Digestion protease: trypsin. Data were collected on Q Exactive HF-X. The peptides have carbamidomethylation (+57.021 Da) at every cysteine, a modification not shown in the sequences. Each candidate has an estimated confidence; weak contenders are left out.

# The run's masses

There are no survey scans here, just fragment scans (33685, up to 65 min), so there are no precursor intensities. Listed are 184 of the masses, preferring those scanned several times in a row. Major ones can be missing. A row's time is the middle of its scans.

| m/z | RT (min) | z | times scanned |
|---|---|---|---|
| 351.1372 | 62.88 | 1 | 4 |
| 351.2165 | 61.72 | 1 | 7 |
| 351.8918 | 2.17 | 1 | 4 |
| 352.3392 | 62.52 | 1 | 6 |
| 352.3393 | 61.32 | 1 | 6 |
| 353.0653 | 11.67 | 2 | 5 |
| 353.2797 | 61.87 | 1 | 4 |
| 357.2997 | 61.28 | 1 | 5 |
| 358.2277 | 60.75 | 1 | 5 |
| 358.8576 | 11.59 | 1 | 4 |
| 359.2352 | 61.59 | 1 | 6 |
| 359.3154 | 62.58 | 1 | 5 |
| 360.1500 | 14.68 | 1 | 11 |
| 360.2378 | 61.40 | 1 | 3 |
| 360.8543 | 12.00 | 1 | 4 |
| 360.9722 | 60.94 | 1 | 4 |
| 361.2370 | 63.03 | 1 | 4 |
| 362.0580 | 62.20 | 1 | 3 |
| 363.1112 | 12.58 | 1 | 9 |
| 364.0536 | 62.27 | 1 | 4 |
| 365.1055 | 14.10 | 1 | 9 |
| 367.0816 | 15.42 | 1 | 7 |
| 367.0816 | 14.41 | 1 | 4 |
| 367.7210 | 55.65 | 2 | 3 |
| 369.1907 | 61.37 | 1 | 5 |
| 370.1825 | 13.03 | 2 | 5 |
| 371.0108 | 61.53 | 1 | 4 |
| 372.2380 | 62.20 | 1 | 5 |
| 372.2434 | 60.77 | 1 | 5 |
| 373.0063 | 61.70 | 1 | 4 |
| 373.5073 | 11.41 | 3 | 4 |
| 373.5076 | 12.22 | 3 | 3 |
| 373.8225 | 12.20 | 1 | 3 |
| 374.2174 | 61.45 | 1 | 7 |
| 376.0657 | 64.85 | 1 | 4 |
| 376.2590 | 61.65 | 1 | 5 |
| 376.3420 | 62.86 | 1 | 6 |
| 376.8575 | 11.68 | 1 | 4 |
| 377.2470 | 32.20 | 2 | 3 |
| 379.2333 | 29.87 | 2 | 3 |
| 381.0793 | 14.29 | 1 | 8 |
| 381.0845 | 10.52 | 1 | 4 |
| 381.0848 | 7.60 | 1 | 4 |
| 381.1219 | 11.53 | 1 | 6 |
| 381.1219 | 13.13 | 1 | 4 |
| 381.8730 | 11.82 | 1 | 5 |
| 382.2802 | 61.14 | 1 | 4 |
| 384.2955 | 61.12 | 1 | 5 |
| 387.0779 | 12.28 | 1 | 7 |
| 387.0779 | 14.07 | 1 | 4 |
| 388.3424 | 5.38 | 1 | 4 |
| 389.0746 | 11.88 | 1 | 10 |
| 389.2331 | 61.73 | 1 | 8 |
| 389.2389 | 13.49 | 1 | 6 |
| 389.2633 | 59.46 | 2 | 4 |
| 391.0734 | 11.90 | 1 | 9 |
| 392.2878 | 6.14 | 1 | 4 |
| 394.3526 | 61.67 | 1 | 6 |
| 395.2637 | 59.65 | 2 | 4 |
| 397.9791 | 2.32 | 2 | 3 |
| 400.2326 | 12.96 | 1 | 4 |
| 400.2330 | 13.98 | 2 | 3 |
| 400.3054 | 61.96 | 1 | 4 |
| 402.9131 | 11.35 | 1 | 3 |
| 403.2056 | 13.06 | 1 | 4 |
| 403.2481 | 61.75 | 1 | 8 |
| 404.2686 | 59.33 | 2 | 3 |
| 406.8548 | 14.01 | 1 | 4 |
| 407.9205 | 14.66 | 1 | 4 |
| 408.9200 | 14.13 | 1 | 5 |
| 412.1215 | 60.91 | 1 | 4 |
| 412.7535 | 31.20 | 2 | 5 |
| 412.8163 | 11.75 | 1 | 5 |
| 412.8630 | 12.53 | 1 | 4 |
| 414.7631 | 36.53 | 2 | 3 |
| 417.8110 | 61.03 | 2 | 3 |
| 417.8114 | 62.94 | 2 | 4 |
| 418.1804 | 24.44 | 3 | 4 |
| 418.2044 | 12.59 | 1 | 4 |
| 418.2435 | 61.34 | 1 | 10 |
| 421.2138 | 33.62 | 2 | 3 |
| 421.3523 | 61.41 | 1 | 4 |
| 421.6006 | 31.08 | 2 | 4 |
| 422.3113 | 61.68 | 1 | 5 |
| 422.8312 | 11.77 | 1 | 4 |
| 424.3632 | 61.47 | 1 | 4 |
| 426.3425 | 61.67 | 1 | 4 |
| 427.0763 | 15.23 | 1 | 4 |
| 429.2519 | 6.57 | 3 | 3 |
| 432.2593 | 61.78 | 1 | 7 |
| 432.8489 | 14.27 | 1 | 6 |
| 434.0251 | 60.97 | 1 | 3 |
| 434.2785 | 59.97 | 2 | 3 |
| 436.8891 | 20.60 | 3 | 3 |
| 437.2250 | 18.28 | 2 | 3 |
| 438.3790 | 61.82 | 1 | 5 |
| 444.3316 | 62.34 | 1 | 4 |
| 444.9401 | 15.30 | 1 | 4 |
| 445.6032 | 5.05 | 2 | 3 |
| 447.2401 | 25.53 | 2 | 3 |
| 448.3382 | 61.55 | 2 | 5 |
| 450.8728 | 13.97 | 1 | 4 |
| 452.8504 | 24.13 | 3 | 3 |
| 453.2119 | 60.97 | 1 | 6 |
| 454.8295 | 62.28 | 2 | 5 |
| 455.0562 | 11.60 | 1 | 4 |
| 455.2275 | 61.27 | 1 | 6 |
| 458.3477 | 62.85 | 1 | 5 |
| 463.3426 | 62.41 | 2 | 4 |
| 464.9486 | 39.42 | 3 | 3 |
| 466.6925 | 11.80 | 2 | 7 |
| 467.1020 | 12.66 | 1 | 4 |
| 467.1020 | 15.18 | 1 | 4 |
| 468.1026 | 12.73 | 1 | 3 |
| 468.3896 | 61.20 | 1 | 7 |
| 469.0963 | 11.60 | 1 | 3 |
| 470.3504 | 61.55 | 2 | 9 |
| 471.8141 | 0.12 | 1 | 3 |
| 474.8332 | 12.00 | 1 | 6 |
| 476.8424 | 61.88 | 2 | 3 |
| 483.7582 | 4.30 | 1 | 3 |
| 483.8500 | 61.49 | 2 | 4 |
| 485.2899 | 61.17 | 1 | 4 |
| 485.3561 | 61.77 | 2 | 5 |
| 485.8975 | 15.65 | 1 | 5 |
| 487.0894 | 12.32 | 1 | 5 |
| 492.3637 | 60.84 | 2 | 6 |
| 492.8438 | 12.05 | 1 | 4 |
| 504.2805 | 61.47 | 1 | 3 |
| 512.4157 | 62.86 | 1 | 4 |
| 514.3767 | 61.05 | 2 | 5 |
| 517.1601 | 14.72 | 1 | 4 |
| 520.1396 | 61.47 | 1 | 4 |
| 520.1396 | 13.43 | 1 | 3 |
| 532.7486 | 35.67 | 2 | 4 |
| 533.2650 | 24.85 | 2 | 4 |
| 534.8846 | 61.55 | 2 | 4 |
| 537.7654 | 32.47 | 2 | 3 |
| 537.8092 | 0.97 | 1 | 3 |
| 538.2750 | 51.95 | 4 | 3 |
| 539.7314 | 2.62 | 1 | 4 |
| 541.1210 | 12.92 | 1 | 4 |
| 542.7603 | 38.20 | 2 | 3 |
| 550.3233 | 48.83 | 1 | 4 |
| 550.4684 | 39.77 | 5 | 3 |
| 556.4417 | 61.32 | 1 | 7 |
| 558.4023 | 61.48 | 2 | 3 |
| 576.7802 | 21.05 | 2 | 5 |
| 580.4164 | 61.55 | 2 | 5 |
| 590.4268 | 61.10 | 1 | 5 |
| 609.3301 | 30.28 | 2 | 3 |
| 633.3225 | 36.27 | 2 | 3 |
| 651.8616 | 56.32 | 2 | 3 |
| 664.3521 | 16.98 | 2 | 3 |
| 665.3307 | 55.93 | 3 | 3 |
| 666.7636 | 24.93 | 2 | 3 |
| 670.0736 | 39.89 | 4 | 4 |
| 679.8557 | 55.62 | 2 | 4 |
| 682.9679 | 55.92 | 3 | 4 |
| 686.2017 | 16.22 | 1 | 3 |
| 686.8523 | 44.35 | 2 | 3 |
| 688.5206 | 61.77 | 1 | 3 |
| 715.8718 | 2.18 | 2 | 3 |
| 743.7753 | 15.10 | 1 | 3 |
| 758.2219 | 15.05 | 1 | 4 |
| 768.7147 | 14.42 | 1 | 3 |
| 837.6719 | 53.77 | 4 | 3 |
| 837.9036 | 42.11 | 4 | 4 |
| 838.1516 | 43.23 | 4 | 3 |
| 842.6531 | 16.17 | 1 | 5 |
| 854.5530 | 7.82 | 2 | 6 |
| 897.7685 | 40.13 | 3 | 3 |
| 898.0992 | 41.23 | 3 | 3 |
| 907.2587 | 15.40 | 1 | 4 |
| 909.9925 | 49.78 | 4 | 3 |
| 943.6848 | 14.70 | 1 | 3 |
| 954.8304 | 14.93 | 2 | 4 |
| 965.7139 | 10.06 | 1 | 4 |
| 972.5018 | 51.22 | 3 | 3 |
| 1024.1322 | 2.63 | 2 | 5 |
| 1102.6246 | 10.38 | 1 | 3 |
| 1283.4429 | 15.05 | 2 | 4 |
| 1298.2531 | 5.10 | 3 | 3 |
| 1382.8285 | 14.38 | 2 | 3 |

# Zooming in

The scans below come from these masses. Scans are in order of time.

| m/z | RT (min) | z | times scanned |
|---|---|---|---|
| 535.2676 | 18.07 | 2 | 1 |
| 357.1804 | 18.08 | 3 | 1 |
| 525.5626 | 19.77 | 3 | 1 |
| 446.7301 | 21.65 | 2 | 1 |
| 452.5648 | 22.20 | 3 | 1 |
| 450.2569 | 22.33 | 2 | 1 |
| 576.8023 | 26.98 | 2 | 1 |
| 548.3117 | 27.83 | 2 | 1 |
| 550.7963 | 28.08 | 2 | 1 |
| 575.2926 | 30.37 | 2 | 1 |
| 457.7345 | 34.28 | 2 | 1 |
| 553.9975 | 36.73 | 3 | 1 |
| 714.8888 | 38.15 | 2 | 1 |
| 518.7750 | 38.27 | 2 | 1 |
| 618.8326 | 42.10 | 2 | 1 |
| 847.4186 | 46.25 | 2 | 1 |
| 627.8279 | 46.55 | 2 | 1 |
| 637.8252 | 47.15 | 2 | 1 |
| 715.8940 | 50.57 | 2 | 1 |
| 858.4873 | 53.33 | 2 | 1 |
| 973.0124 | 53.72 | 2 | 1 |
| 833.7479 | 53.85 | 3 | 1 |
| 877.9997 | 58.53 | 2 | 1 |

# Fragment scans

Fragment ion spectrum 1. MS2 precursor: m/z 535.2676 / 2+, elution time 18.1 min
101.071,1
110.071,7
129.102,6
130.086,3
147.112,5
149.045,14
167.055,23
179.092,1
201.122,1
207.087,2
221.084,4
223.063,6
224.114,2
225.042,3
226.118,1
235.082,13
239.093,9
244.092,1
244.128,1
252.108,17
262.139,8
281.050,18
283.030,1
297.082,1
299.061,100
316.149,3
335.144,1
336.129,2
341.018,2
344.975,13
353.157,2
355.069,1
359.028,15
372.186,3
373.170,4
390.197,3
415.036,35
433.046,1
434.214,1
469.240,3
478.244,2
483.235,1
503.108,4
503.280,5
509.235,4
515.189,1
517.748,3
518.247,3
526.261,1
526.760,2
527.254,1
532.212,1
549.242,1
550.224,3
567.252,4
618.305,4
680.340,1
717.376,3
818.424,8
Peptide matches:
- NHTVDIQDK	99%
Marked peaks: [(101.071, "Imm-Q"), (110.071, "Imm-H"), (129.102, "y1-H2O"), (130.086, "y1-NH3"), (147.112, "y1"), (224.114, "a2"), (235.082, "b2-NH3"), (244.128, "y2-H2O"), (252.108, "b2"), (262.139, "y2"), (316.149, "internal-TVD"), (335.144, "b3-H2O"), (336.129, "b3-NH3"), (353.157, "b3"), (372.186, "y3-H2O"), (373.170, "y3-NH3"), (390.197, "y3"), (434.214, "b4-H2O"), (469.240, "y8-H2O^2"), (478.244, "y8^2"), (503.280, "y4"), (526.261, "precursor-H2O^2"), (549.242, "b5-H2O"), (550.224, "b5-NH3"), (567.252, "b5"), (618.305, "y5"), (680.340, "b6"), (717.376, "y6"), (818.424, "y7")]

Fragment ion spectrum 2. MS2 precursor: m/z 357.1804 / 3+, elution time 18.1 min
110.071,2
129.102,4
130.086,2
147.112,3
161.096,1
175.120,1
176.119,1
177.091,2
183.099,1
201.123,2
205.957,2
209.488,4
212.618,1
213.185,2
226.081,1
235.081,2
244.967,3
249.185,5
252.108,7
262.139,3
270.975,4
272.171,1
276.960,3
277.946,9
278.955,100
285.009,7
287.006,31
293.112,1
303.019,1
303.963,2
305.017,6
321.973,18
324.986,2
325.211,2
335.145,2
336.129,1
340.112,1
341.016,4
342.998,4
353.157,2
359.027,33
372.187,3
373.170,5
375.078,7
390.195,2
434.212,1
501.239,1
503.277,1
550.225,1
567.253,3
The same neutral mass as scan 1, at another charge and at about the same time. Recurring here: scan 1's b2, b3, b5, y1, y2, y3 and y4.
Peptide matches:
- NHTVDIQDK	90%
Marked peaks: [(110.071, "Imm-H"), (129.102, "y1-H2O"), (130.086, "y1-NH3"), (147.112, "y1"), (235.081, "b2-NH3"), (252.108, "b2"), (262.139, "y2"), (335.145, "b3-H2O"), (336.129, "b3-NH3"), (353.157, "b3"), (372.187, "y3-H2O"), (373.170, "y3-NH3"), (390.195, "y3"), (434.212, "b4-H2O"), (503.277, "y4"), (550.225, "b5-NH3"), (567.253, "b5")]

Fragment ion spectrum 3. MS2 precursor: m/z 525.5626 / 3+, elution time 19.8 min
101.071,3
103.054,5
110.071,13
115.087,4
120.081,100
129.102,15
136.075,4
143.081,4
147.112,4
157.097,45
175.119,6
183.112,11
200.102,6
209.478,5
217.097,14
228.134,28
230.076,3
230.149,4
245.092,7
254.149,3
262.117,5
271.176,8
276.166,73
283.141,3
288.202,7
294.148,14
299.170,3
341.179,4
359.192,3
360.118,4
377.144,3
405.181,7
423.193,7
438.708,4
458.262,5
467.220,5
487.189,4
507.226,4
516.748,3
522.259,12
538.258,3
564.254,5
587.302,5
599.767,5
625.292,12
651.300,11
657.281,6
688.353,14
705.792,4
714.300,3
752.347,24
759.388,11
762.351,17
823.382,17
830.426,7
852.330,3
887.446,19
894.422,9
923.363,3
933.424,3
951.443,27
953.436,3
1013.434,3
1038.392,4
Peptide matches:
- FNDANGGHHSFDTR	99%
Marked peaks: [(110.071, "Imm-H"), (120.081, "Imm-F"), (175.119, "y1"), (245.092, "b2-NH3"), (262.117, "b2"), (276.166, "y2"), (360.118, "b3-NH3"), (377.144, "b3"), (487.189, "internal-HSFD"), (507.226, "y9^2"), (538.258, "y4"), (564.254, "y10^2"), (599.767, "y11^2"), (625.292, "y5"), (657.281, "y12^2"), (705.792, "y13-NH3^2"), (714.300, "y13^2"), (762.351, "y6")]
Apparently also in the isolation window: VGAATEVEM[Oxidation]K, charge 2, m/z 525.76; its peaks: y1 147.112, b2 157.097, b3 228.134, y2 294.148, b4 299.170, y3 423.193, y4 522.259, y5 651.300, y6 752.347, y7 823.382, y8 894.422, y9 951.443

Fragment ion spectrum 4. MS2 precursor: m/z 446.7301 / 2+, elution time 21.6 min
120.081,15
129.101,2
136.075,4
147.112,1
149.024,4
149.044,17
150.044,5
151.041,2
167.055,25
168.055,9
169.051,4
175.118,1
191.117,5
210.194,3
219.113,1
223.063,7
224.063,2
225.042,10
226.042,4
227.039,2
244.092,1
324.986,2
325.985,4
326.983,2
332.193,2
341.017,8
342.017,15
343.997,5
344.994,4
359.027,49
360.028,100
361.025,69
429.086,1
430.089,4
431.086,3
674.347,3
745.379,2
Peptide matches:
- FADQVNAK	90%
Marked peaks: [(120.081, "Imm-F"), (129.101, "y1-H2O"), (147.112, "y1"), (191.117, "a2"), (219.113, "b2"), (332.193, "y3"), (674.347, "y6"), (745.379, "y7")]

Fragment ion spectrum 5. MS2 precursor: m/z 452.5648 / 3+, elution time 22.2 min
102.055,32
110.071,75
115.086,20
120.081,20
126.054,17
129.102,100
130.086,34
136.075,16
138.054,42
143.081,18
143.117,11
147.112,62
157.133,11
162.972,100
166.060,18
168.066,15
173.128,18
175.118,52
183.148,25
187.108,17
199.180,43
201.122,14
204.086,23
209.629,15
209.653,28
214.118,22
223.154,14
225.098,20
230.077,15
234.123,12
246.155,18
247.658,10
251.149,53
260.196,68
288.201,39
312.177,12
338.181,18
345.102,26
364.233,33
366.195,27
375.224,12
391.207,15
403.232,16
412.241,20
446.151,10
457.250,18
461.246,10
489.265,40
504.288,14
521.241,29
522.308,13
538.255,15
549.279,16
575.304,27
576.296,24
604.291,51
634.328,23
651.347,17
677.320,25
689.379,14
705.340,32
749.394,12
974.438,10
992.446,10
Peptide matches:
- ILHSAETDNDLK	95%
Marked peaks: [(102.055, "Imm-E"), (110.071, "Imm-H"), (129.102, "y1-H2O"), (130.086, "y1-NH3"), (147.112, "y1"), (199.180, "a2"), (260.196, "y2"), (338.181, "internal-LHS"), (345.102, "internal-DND"), (364.233, "b3"), (375.224, "y3"), (446.151, "internal-TDND"), (489.265, "y4"), (504.288, "b5-H2O"), (522.308, "b5"), (604.291, "y5"), (651.347, "b6"), (705.340, "y6"), (974.438, "y9-H2O"), (992.446, "y9")]

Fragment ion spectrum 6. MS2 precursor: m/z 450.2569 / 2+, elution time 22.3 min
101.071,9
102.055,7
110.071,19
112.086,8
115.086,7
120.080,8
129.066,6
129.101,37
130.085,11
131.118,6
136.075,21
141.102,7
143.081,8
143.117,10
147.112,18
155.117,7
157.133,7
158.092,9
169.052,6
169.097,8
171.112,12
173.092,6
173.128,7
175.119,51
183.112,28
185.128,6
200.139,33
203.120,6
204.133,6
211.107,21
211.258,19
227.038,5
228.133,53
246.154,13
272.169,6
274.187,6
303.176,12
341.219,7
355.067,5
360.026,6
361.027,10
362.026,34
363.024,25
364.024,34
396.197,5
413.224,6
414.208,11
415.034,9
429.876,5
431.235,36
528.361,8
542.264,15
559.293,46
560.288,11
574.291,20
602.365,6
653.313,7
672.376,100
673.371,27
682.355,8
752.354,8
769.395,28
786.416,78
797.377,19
Peptide matches:
- INLQQQR	99%
Marked peaks: [(101.071, "Imm-Q"), (112.086, "Imm-R-NH3"), (158.092, "y1-NH3"), (175.119, "y1"), (200.139, "a2"), (211.107, "b2-NH3"), (228.133, "b2"), (303.176, "y2"), (341.219, "b3"), (413.224, "y3-H2O"), (414.208, "y3-NH3"), (431.235, "y3"), (542.264, "y4-NH3"), (559.293, "y4"), (672.376, "y5"), (769.395, "y6-NH3"), (786.416, "y6")]

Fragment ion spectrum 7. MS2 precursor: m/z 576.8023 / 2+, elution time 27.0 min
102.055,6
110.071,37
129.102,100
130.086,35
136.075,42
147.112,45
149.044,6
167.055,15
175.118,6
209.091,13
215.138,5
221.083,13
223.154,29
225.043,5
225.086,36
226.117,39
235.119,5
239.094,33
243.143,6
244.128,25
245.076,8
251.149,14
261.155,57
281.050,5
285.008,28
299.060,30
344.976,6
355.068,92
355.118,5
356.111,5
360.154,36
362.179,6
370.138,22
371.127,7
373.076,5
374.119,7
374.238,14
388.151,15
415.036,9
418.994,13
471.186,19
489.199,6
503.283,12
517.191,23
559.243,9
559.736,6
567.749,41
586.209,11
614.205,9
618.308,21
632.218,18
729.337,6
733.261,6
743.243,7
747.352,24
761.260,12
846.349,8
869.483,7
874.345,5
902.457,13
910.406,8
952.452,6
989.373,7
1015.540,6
Peptide matches:
- HIEINGDNLK	40%
- HLEINGDNLK	40%
- anything else	20%
Marked peaks, taking the likeliest candidate: [(102.055, "Imm-E"), (110.071, "Imm-H"), (129.102, "y1-H2O"), (130.086, "y1-NH3"), (147.112, "y1"), (223.154, "a2"), (251.149, "b2"), (362.179, "b3-H2O"), (374.238, "y3"), (902.457, "y8"), (1015.540, "y9")]

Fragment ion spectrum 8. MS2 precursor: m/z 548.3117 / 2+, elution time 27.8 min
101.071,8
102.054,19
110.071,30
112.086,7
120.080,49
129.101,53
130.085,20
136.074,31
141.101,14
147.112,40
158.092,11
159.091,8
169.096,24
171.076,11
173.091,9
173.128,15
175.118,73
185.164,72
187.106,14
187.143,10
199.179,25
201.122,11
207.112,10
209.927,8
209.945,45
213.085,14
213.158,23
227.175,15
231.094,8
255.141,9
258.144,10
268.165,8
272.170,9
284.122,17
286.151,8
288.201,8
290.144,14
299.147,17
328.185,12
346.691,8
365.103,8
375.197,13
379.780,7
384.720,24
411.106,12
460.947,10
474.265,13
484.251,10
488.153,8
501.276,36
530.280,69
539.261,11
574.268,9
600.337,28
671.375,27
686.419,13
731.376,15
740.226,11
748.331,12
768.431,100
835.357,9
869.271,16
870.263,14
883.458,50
Peptide matches:
- IVDPAVTQPR	99%
Marked peaks: [(101.071, "Imm-Q"), (112.086, "Imm-R-NH3"), (158.092, "y1-NH3"), (175.118, "y1"), (185.164, "a2"), (213.158, "b2"), (255.141, "y2-NH3"), (268.165, "internal-PAV"), (272.170, "y2"), (284.122, "internal-DPA"), (328.185, "b3"), (384.720, "y7^2"), (484.251, "y4-NH3"), (501.276, "y4"), (600.337, "y5"), (671.375, "y6"), (768.431, "y7"), (883.458, "y8")]

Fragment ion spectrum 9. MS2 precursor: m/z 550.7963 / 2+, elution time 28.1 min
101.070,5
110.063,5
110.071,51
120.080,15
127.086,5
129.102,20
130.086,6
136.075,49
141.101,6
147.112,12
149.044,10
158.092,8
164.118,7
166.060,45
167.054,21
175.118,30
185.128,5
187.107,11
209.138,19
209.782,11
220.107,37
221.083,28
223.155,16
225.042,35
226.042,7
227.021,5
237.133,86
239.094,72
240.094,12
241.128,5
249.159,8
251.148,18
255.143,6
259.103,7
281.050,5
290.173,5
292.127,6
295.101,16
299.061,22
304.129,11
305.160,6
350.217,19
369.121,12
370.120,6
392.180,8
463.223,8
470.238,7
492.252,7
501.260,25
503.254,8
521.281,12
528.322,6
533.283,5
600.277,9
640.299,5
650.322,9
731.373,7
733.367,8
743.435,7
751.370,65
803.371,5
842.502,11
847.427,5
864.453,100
Peptide matches:
- VHLTEAQFR	99%
Marked peaks: [(101.070, "Imm-Q"), (110.071, "Imm-H"), (120.080, "Imm-F"), (158.092, "y1-NH3"), (175.118, "y1"), (209.138, "a2"), (223.155, "internal-HL-CO"), (237.133, "b2"), (251.148, "internal-HL"), (305.160, "y2-NH3"), (350.217, "b3"), (492.252, "y8-H2O^2"), (501.260, "y8^2"), (521.281, "y4"), (650.322, "y5"), (733.367, "y6-H2O"), (751.370, "y6"), (847.427, "y7-NH3"), (864.453, "y7")]

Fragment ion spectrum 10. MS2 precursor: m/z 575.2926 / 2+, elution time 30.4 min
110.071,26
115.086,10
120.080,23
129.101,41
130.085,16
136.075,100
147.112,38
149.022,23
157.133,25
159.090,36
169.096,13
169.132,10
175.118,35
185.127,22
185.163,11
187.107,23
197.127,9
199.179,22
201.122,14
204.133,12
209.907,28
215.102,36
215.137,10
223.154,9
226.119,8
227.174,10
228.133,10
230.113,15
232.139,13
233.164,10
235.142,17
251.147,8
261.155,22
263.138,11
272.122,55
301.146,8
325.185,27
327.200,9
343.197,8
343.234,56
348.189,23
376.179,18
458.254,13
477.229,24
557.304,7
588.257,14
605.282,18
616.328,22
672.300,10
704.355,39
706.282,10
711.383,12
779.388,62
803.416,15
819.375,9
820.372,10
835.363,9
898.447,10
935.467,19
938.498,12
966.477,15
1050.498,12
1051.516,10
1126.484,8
Peptide matches:
- VDGVYSADPVK	99%
Marked peaks: [(129.101, "y1-H2O"), (130.085, "y1-NH3"), (136.075, "Imm-Y"), (147.112, "y1"), (187.107, "a2"), (215.102, "b2"), (272.122, "b3"), (343.234, "y3"), (458.254, "y4"), (616.328, "y6"), (779.388, "y7"), (935.467, "y9"), (1050.498, "y10")]

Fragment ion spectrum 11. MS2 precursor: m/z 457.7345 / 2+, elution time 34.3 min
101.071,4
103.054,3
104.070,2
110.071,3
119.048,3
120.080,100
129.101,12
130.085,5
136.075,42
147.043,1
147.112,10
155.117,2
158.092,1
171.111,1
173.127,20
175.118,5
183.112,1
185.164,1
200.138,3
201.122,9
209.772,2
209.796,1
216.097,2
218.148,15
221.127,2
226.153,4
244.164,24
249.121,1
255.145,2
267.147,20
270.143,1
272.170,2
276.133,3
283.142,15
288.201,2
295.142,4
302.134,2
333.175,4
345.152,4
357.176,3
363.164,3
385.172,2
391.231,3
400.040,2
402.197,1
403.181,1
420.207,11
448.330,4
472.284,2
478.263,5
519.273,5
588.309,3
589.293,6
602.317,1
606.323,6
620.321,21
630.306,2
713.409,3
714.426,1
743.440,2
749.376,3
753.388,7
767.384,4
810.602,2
Peptide matches:
- FFTVSDAK	99%
Marked peaks: [(120.080, "Imm-F"), (129.101, "y1-H2O"), (130.085, "y1-NH3"), (147.112, "y1"), (200.138, "y2-H2O"), (201.122, "y2-NH3"), (218.148, "y2"), (221.127, "internal-FT-CO"), (249.121, "internal-FT"), (267.147, "a2"), (295.142, "b2"), (302.134, "internal-VSD"), (333.175, "y3"), (402.197, "y4-H2O"), (403.181, "y4-NH3"), (420.207, "y4"), (519.273, "y5"), (620.321, "y6"), (749.376, "y7-H2O"), (767.384, "y7")]

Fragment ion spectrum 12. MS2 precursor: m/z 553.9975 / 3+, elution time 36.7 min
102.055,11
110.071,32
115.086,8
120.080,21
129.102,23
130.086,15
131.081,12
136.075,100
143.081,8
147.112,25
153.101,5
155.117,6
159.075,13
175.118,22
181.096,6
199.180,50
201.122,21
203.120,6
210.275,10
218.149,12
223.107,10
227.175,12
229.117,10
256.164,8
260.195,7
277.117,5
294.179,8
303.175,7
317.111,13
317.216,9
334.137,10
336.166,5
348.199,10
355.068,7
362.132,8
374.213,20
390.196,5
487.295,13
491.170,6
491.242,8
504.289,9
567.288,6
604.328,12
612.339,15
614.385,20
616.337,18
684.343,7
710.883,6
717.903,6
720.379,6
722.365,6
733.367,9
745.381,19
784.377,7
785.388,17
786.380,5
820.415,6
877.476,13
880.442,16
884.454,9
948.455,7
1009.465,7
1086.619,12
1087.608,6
Peptide matches:
- ILPLHGVTTNPSIVAK	90%
Marked peaks: [(110.071, "Imm-H"), (129.102, "y1-H2O"), (130.086, "y1-NH3"), (147.112, "y1"), (199.180, "a2"), (201.122, "y2-NH3"), (218.149, "y2"), (227.175, "b2"), (317.216, "y3"), (348.199, "internal-PLH"), (504.289, "internal-PLHGV"), (612.339, "y12^2"), (614.385, "y6"), (1086.619, "y11")]

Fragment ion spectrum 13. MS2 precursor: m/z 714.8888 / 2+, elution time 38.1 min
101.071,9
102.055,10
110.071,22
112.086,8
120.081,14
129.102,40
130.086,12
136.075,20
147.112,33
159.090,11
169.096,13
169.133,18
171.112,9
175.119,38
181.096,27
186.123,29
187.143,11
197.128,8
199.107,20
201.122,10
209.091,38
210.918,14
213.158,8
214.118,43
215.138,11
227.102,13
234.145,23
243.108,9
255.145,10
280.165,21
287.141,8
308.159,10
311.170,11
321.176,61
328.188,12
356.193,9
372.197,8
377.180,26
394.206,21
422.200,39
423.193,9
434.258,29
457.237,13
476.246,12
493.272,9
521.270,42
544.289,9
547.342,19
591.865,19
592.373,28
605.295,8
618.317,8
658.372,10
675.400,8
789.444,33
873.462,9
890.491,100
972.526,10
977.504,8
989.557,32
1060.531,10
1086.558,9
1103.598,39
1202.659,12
Peptide matches:
- EPVNVTNQLLSSK	99%
Marked peaks: [(101.071, "Imm-Q"), (102.055, "a1"), (129.102, "y1-H2O"), (130.086, "y1-NH3"), (147.112, "y1"), (169.133, "internal-PV-CO"), (186.123, "internal-VN-CO"), (197.128, "internal-PV"), (199.107, "a2"), (201.122, "internal-VT"), (209.091, "b2-H2O"), (214.118, "internal-VN"), (227.102, "b2"), (234.145, "y2"), (243.108, "internal-NQ"), (308.159, "b3-H2O"), (311.170, "internal-PVN"), (321.176, "y3"), (356.193, "internal-NQL"), (422.200, "b4-H2O"), (434.258, "y4"), (457.237, "internal-TNQL"), (521.270, "b5-H2O"), (547.342, "y5"), (658.372, "y6-NH3"), (675.400, "y6"), (789.444, "y7"), (873.462, "y8-NH3"), (890.491, "y8"), (972.526, "y9-NH3"), (977.504, "b9-H2O"), (989.557, "y9"), (1103.598, "y10"), (1202.659, "y11")]

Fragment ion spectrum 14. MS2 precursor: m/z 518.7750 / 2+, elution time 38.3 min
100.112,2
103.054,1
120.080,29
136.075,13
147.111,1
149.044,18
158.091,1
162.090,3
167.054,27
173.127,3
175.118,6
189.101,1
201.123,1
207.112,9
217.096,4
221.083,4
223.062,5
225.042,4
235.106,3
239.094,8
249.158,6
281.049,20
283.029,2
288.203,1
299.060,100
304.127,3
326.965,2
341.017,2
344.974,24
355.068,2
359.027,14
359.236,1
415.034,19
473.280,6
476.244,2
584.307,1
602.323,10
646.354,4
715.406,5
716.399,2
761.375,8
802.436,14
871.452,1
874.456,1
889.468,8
Peptide matches:
- FSSLENALR	99%
Marked peaks: [(120.080, "Imm-F"), (158.091, "y1-NH3"), (175.118, "y1"), (207.112, "a2"), (217.096, "b2-H2O"), (235.106, "b2"), (288.203, "y2"), (304.127, "b3-H2O"), (359.236, "y3"), (473.280, "y4"), (584.307, "y5-H2O"), (602.323, "y5"), (715.406, "y6"), (802.436, "y7"), (871.452, "y8-H2O"), (889.468, "y8")]

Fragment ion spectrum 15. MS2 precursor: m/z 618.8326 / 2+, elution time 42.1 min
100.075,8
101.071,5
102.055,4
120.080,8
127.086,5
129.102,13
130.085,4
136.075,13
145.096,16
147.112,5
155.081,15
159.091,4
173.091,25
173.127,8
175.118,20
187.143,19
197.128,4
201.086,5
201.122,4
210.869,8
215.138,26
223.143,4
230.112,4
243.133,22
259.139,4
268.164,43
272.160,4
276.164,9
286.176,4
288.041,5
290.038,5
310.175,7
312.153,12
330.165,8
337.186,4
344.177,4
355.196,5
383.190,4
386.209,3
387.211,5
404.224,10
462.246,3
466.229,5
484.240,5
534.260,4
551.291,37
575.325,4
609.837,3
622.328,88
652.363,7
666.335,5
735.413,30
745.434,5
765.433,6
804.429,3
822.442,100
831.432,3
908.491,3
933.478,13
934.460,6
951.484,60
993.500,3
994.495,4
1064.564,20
Peptide matches:
- ATLESIAFQTR	99%
Marked peaks: [(101.071, "Imm-Q"), (102.055, "Imm-E"), (120.080, "Imm-F"), (145.096, "a2"), (155.081, "b2-H2O"), (173.091, "b2"), (173.127, "internal-SI-CO"), (175.118, "y1"), (187.143, "internal-TL-CO"), (197.128, "internal-TL-H2O"), (201.122, "internal-SI"), (215.138, "internal-TL"), (230.112, "internal-QT"), (243.133, "internal-LE"), (259.139, "y2-NH3"), (268.164, "b3-H2O"), (272.160, "internal-SIA"), (276.164, "y2"), (286.176, "b3"), (312.153, "internal-LES-H2O"), (330.165, "internal-LES"), (386.209, "y3-H2O"), (404.224, "y3"), (484.240, "b5-H2O"), (534.260, "y4-NH3"), (551.291, "y4"), (622.328, "y5"), (735.413, "y6"), (804.429, "y7-H2O"), (822.442, "y7"), (933.478, "y8-H2O"), (934.460, "y8-NH3"), (951.484, "y8"), (1064.564, "y9")]

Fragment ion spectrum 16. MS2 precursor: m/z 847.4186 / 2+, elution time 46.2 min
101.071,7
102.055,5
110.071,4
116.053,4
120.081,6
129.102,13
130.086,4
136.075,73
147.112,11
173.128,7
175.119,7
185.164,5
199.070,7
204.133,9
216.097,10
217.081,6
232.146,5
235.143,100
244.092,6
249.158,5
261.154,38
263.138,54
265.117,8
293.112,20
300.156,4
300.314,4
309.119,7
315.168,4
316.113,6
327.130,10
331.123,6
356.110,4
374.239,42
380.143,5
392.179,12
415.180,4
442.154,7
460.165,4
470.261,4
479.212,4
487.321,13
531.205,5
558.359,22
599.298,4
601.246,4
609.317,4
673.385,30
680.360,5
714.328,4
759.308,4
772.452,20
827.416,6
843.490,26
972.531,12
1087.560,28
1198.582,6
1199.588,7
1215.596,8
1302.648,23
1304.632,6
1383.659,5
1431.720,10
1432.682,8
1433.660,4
Peptide matches:
- VYESQDEAVDAILGGK	99%
Marked peaks: [(101.071, "Imm-Q"), (102.055, "Imm-E"), (129.102, "y1-H2O"), (130.086, "y1-NH3"), (136.075, "Imm-Y"), (147.112, "y1"), (199.070, "internal-ES-H2O"), (204.133, "y2"), (216.097, "internal-SQ"), (217.081, "internal-ES"), (235.143, "a2"), (244.092, "internal-QD"), (261.154, "y3"), (263.138, "b2"), (265.117, "internal-YE-CO"), (293.112, "internal-YE"), (300.156, "internal-EAV"), (316.113, "internal-DEA"), (331.123, "internal-SQD"), (374.239, "y4"), (380.143, "internal-YES"), (392.179, "b3"), (415.180, "internal-DEAV"), (460.165, "internal-ESQD"), (479.212, "b4"), (487.321, "y5"), (558.359, "y6"), (673.385, "y7"), (772.452, "y8"), (843.490, "y9"), (972.531, "y10"), (1087.560, "y11"), (1198.582, "y12-NH3"), (1199.588, "y12-NH3 13C"), (1302.648, "y13"), (1433.660, "b13")]

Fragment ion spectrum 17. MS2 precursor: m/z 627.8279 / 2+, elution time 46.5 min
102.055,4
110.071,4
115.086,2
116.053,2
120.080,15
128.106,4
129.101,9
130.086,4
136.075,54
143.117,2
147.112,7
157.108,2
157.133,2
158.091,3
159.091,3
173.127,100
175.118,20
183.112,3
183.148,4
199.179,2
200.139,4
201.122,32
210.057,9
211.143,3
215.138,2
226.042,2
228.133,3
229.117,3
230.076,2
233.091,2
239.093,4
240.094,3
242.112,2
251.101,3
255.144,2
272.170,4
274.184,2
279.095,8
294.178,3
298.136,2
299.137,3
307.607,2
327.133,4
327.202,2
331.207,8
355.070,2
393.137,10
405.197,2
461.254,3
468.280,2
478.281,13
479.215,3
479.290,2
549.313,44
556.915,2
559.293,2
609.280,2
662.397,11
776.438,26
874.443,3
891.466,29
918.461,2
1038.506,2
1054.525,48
Peptide matches:
- SIYDNIAFGVR	99%
Marked peaks: [(120.080, "Imm-F"), (136.075, "Imm-Y"), (157.108, "y1-H2O"), (158.091, "y1-NH3"), (173.127, "a2"), (175.118, "y1"), (183.112, "b2-H2O"), (200.139, "internal-NI-CO"), (201.122, "b2"), (228.133, "internal-NI"), (230.076, "internal-DN"), (251.101, "internal-YD-CO"), (274.184, "y2"), (279.095, "internal-YD"), (331.207, "y3"), (393.137, "internal-YDN"), (461.254, "y4-NH3"), (478.281, "y4"), (479.215, "b4"), (549.313, "y5"), (662.397, "y6"), (776.438, "y7"), (874.443, "y8-NH3"), (891.466, "y8"), (1054.525, "y9")]

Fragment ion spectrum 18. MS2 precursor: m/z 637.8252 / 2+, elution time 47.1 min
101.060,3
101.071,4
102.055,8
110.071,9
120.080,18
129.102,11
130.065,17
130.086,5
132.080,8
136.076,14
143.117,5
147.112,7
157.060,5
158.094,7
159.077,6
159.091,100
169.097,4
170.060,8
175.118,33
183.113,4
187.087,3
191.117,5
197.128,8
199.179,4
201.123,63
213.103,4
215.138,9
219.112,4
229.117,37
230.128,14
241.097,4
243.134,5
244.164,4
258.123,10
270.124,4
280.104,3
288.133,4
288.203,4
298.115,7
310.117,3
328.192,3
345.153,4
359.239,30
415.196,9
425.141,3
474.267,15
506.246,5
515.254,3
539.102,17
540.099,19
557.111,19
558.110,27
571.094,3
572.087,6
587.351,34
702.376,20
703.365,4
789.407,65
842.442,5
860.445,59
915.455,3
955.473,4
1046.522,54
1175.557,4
Peptide matches:
- VEWASDLDALR	99%
Marked peaks: [(102.055, "Imm-E"), (158.094, "y1-NH3"), (159.077, "internal-AS"), (159.091, "Imm-W"), (175.118, "y1"), (201.123, "a2"), (229.117, "b2"), (230.128, "internal-WA-CO"), (258.123, "internal-WA"), (288.203, "y2"), (345.153, "internal-WAS"), (359.239, "y3"), (415.196, "b3"), (474.267, "y4"), (515.254, "y9-NH3^2"), (587.351, "y5"), (702.376, "y6"), (789.407, "y7"), (860.445, "y8"), (1046.522, "y9"), (1175.557, "y10")]

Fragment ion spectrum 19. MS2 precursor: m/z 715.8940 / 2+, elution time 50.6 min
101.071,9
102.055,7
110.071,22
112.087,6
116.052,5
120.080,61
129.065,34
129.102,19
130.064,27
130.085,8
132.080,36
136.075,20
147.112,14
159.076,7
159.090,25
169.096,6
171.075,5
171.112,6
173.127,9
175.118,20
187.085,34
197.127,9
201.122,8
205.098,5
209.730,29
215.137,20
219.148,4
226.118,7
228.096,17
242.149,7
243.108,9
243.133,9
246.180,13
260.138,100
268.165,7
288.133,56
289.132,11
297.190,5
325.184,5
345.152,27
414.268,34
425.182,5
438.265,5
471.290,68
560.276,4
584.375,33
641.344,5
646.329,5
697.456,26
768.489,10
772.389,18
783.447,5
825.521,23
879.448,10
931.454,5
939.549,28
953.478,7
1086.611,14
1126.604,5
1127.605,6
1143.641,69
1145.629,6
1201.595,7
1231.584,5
Peptide matches:
- TWGFNGALLGPAVK	99%
Marked peaks: [(101.071, "internal-GA-CO"), (120.080, "Imm-F"), (129.065, "internal-GA"), (129.102, "y1-H2O"), (130.085, "y1-NH3"), (147.112, "y1"), (159.090, "Imm-W"), (169.096, "internal-PA"), (171.112, "internal-LG"), (205.098, "internal-GF"), (226.118, "internal-GPA"), (242.149, "internal-GAL"), (243.108, "internal-NGA"), (246.180, "y2"), (260.138, "a2"), (268.165, "internal-LGP"), (288.133, "b2"), (325.184, "internal-GPAV"), (345.152, "b3"), (414.268, "y4"), (471.290, "y5"), (584.375, "y6"), (697.456, "y7"), (768.489, "y8"), (825.521, "y9"), (939.549, "y10"), (1086.611, "y11"), (1126.604, "y12-NH3"), (1127.605, "y12-NH3 13C"), (1143.641, "y12")]

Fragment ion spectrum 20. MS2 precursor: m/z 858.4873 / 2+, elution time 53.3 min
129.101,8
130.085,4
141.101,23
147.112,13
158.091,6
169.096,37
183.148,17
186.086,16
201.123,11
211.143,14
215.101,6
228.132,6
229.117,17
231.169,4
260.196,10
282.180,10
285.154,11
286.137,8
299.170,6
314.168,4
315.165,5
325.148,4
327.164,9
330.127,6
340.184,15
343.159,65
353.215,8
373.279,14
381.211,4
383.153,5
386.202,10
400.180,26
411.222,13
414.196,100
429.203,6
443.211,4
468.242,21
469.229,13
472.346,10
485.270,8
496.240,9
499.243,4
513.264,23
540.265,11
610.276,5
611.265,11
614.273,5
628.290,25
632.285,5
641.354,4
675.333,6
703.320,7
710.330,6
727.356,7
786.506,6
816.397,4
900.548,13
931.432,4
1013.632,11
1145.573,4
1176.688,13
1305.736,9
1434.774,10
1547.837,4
Peptide matches:
- APIEEYLNSNIVLLK	90%
Marked peaks: [(129.101, "y1-H2O"), (130.085, "y1-NH3"), (141.101, "a2"), (147.112, "y1"), (169.096, "b2"), (260.196, "y2"), (282.180, "b3"), (315.165, "internal-LNS"), (340.184, "internal-PIE"), (373.279, "y3"), (411.222, "b4"), (469.229, "internal-PIEE"), (472.346, "y4"), (540.265, "b5"), (632.285, "internal-PIEEY"), (675.333, "a6"), (703.320, "b6"), (786.506, "y7"), (900.548, "y8"), (1013.632, "y9"), (1176.688, "y10"), (1305.736, "y11"), (1434.774, "y12")]

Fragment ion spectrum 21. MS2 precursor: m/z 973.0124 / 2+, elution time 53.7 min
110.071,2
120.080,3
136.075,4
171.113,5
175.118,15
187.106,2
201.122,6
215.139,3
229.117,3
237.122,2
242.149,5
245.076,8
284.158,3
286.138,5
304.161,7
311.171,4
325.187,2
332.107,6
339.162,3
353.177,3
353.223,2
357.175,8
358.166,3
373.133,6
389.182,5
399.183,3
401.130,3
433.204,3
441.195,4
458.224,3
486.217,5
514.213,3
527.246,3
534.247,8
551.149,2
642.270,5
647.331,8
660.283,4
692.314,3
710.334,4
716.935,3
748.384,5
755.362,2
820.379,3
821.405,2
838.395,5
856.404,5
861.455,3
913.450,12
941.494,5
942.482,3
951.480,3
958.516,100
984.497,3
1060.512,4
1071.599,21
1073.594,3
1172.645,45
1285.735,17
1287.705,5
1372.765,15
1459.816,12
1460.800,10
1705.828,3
Peptide matches:
- AGIDESSLTLPLTLTEER	99%
Marked peaks: [(171.113, "internal-GI"), (175.118, "y1"), (201.122, "internal-SL"), (215.139, "internal-LT"), (229.117, "internal-ID"), (242.149, "b3"), (245.076, "internal-DE"), (286.138, "internal-GID"), (304.161, "y2"), (332.107, "internal-DES"), (339.162, "b4-H2O"), (357.175, "b4"), (433.204, "y3"), (458.224, "a5"), (486.217, "b5"), (534.247, "y4"), (642.270, "b7-H2O"), (647.331, "y5"), (660.283, "b7"), (748.384, "y6"), (755.362, "b8-H2O"), (856.404, "b9-H2O"), (861.455, "y7"), (941.494, "y8-NH3"), (958.516, "y8"), (1071.599, "y9"), (1172.645, "y10"), (1285.735, "y11"), (1372.765, "y12"), (1459.816, "y13")]

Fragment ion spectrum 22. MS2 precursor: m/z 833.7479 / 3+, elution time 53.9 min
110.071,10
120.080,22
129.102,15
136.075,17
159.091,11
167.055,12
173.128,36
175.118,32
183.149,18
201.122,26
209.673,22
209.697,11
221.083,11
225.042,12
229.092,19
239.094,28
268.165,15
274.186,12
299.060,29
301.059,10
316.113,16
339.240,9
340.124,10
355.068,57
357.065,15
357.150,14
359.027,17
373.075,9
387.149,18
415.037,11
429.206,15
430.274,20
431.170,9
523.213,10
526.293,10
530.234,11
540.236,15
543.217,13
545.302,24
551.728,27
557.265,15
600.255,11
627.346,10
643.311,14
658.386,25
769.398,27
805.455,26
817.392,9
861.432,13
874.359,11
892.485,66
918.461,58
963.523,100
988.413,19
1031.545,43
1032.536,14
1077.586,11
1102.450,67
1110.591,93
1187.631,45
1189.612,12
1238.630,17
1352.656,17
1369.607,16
Peptide matches:
- YRYEFDNNPLGVIGSFTHLEK	99%
Marked peaks: [(110.071, "Imm-H"), (120.080, "Imm-F"), (129.102, "y1-H2O"), (136.075, "Imm-Y"), (268.165, "internal-PLG"), (526.293, "y4"), (543.217, "b8-NH3^2"), (551.728, "b8^2"), (600.255, "b9^2"), (627.346, "y5"), (861.432, "y7"), (874.359, "b6"), (918.461, "y8"), (988.413, "b7"), (1031.545, "y9"), (1102.450, "b8"), (1187.631, "y11"), (1369.607, "b11")]

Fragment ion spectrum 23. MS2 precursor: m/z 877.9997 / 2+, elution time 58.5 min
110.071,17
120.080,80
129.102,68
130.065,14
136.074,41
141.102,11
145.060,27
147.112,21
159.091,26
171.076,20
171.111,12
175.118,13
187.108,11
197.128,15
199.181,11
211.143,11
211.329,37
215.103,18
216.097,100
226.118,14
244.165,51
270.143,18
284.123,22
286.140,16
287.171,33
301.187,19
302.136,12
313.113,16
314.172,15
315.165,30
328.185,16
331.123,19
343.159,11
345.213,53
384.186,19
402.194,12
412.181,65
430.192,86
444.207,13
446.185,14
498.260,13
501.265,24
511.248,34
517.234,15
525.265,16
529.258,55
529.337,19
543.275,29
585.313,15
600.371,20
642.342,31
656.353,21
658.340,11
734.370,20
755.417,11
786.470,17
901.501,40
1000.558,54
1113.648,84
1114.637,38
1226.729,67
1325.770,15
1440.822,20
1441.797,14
Peptide matches:
- SGAVDVIIVDSVAALTPK	99%
Marked peaks: [(129.102, "y1-H2O"), (145.060, "b2"), (147.112, "y1"), (171.111, "internal-AV"), (187.108, "internal-SV"), (215.103, "internal-VD"), (216.097, "b3"), (244.165, "y2"), (284.123, "internal-VDS-H2O"), (286.140, "internal-AVD"), (287.171, "a4"), (302.136, "internal-VDS"), (314.172, "internal-VDV"), (315.165, "b4"), (328.185, "y3-NH3"), (343.159, "internal-GAVD"), (345.213, "y3"), (402.194, "a5"), (412.181, "b5-H2O"), (430.192, "b5"), (501.265, "a6"), (511.248, "b6-H2O"), (529.258, "b6"), (529.337, "y5"), (600.371, "y6"), (642.342, "b7"), (755.417, "b8"), (786.470, "y8"), (901.501, "y9"), (1000.558, "y10"), (1113.648, "y11"), (1226.729, "y12"), (1440.822, "y14")]

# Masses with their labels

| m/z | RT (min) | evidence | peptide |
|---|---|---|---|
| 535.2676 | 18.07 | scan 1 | NHTVDIQDK |
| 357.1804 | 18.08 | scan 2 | NHTVDIQDK |
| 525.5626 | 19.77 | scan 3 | FNDANGGHHSFDTR |
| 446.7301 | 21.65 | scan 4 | FADQVNAK |
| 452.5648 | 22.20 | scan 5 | ILHSAETDNDLK |
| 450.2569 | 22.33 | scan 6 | INLQQQR |
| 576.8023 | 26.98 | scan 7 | HIEINGDNLK (I or L uncertain) |
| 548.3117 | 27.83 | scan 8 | IVDPAVTQPR |
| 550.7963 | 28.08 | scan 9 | VHLTEAQFR |
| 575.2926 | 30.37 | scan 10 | VDGVYSADPVK |
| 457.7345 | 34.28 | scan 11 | FFTVSDAK |
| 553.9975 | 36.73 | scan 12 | ILPLHGVTTNPSIVAK |
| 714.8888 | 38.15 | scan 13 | EPVNVTNQLLSSK |
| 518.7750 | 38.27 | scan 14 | FSSLENALR |
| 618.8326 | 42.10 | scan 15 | ATLESIAFQTR |
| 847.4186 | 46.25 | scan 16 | VYESQDEAVDAILGGK |
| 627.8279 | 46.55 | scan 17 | SIYDNIAFGVR |
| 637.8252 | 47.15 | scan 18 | VEWASDLDALR |
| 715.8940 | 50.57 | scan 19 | TWGFNGALLGPAVK |
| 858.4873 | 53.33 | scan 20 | APIEEYLNSNIVLLK |
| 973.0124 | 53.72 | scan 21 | AGIDESSLTLPLTLTEER |
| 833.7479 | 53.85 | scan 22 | YRYEFDNNPLGVIGSFTHLEK |
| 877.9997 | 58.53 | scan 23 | SGAVDVIIVDSVAALTPK |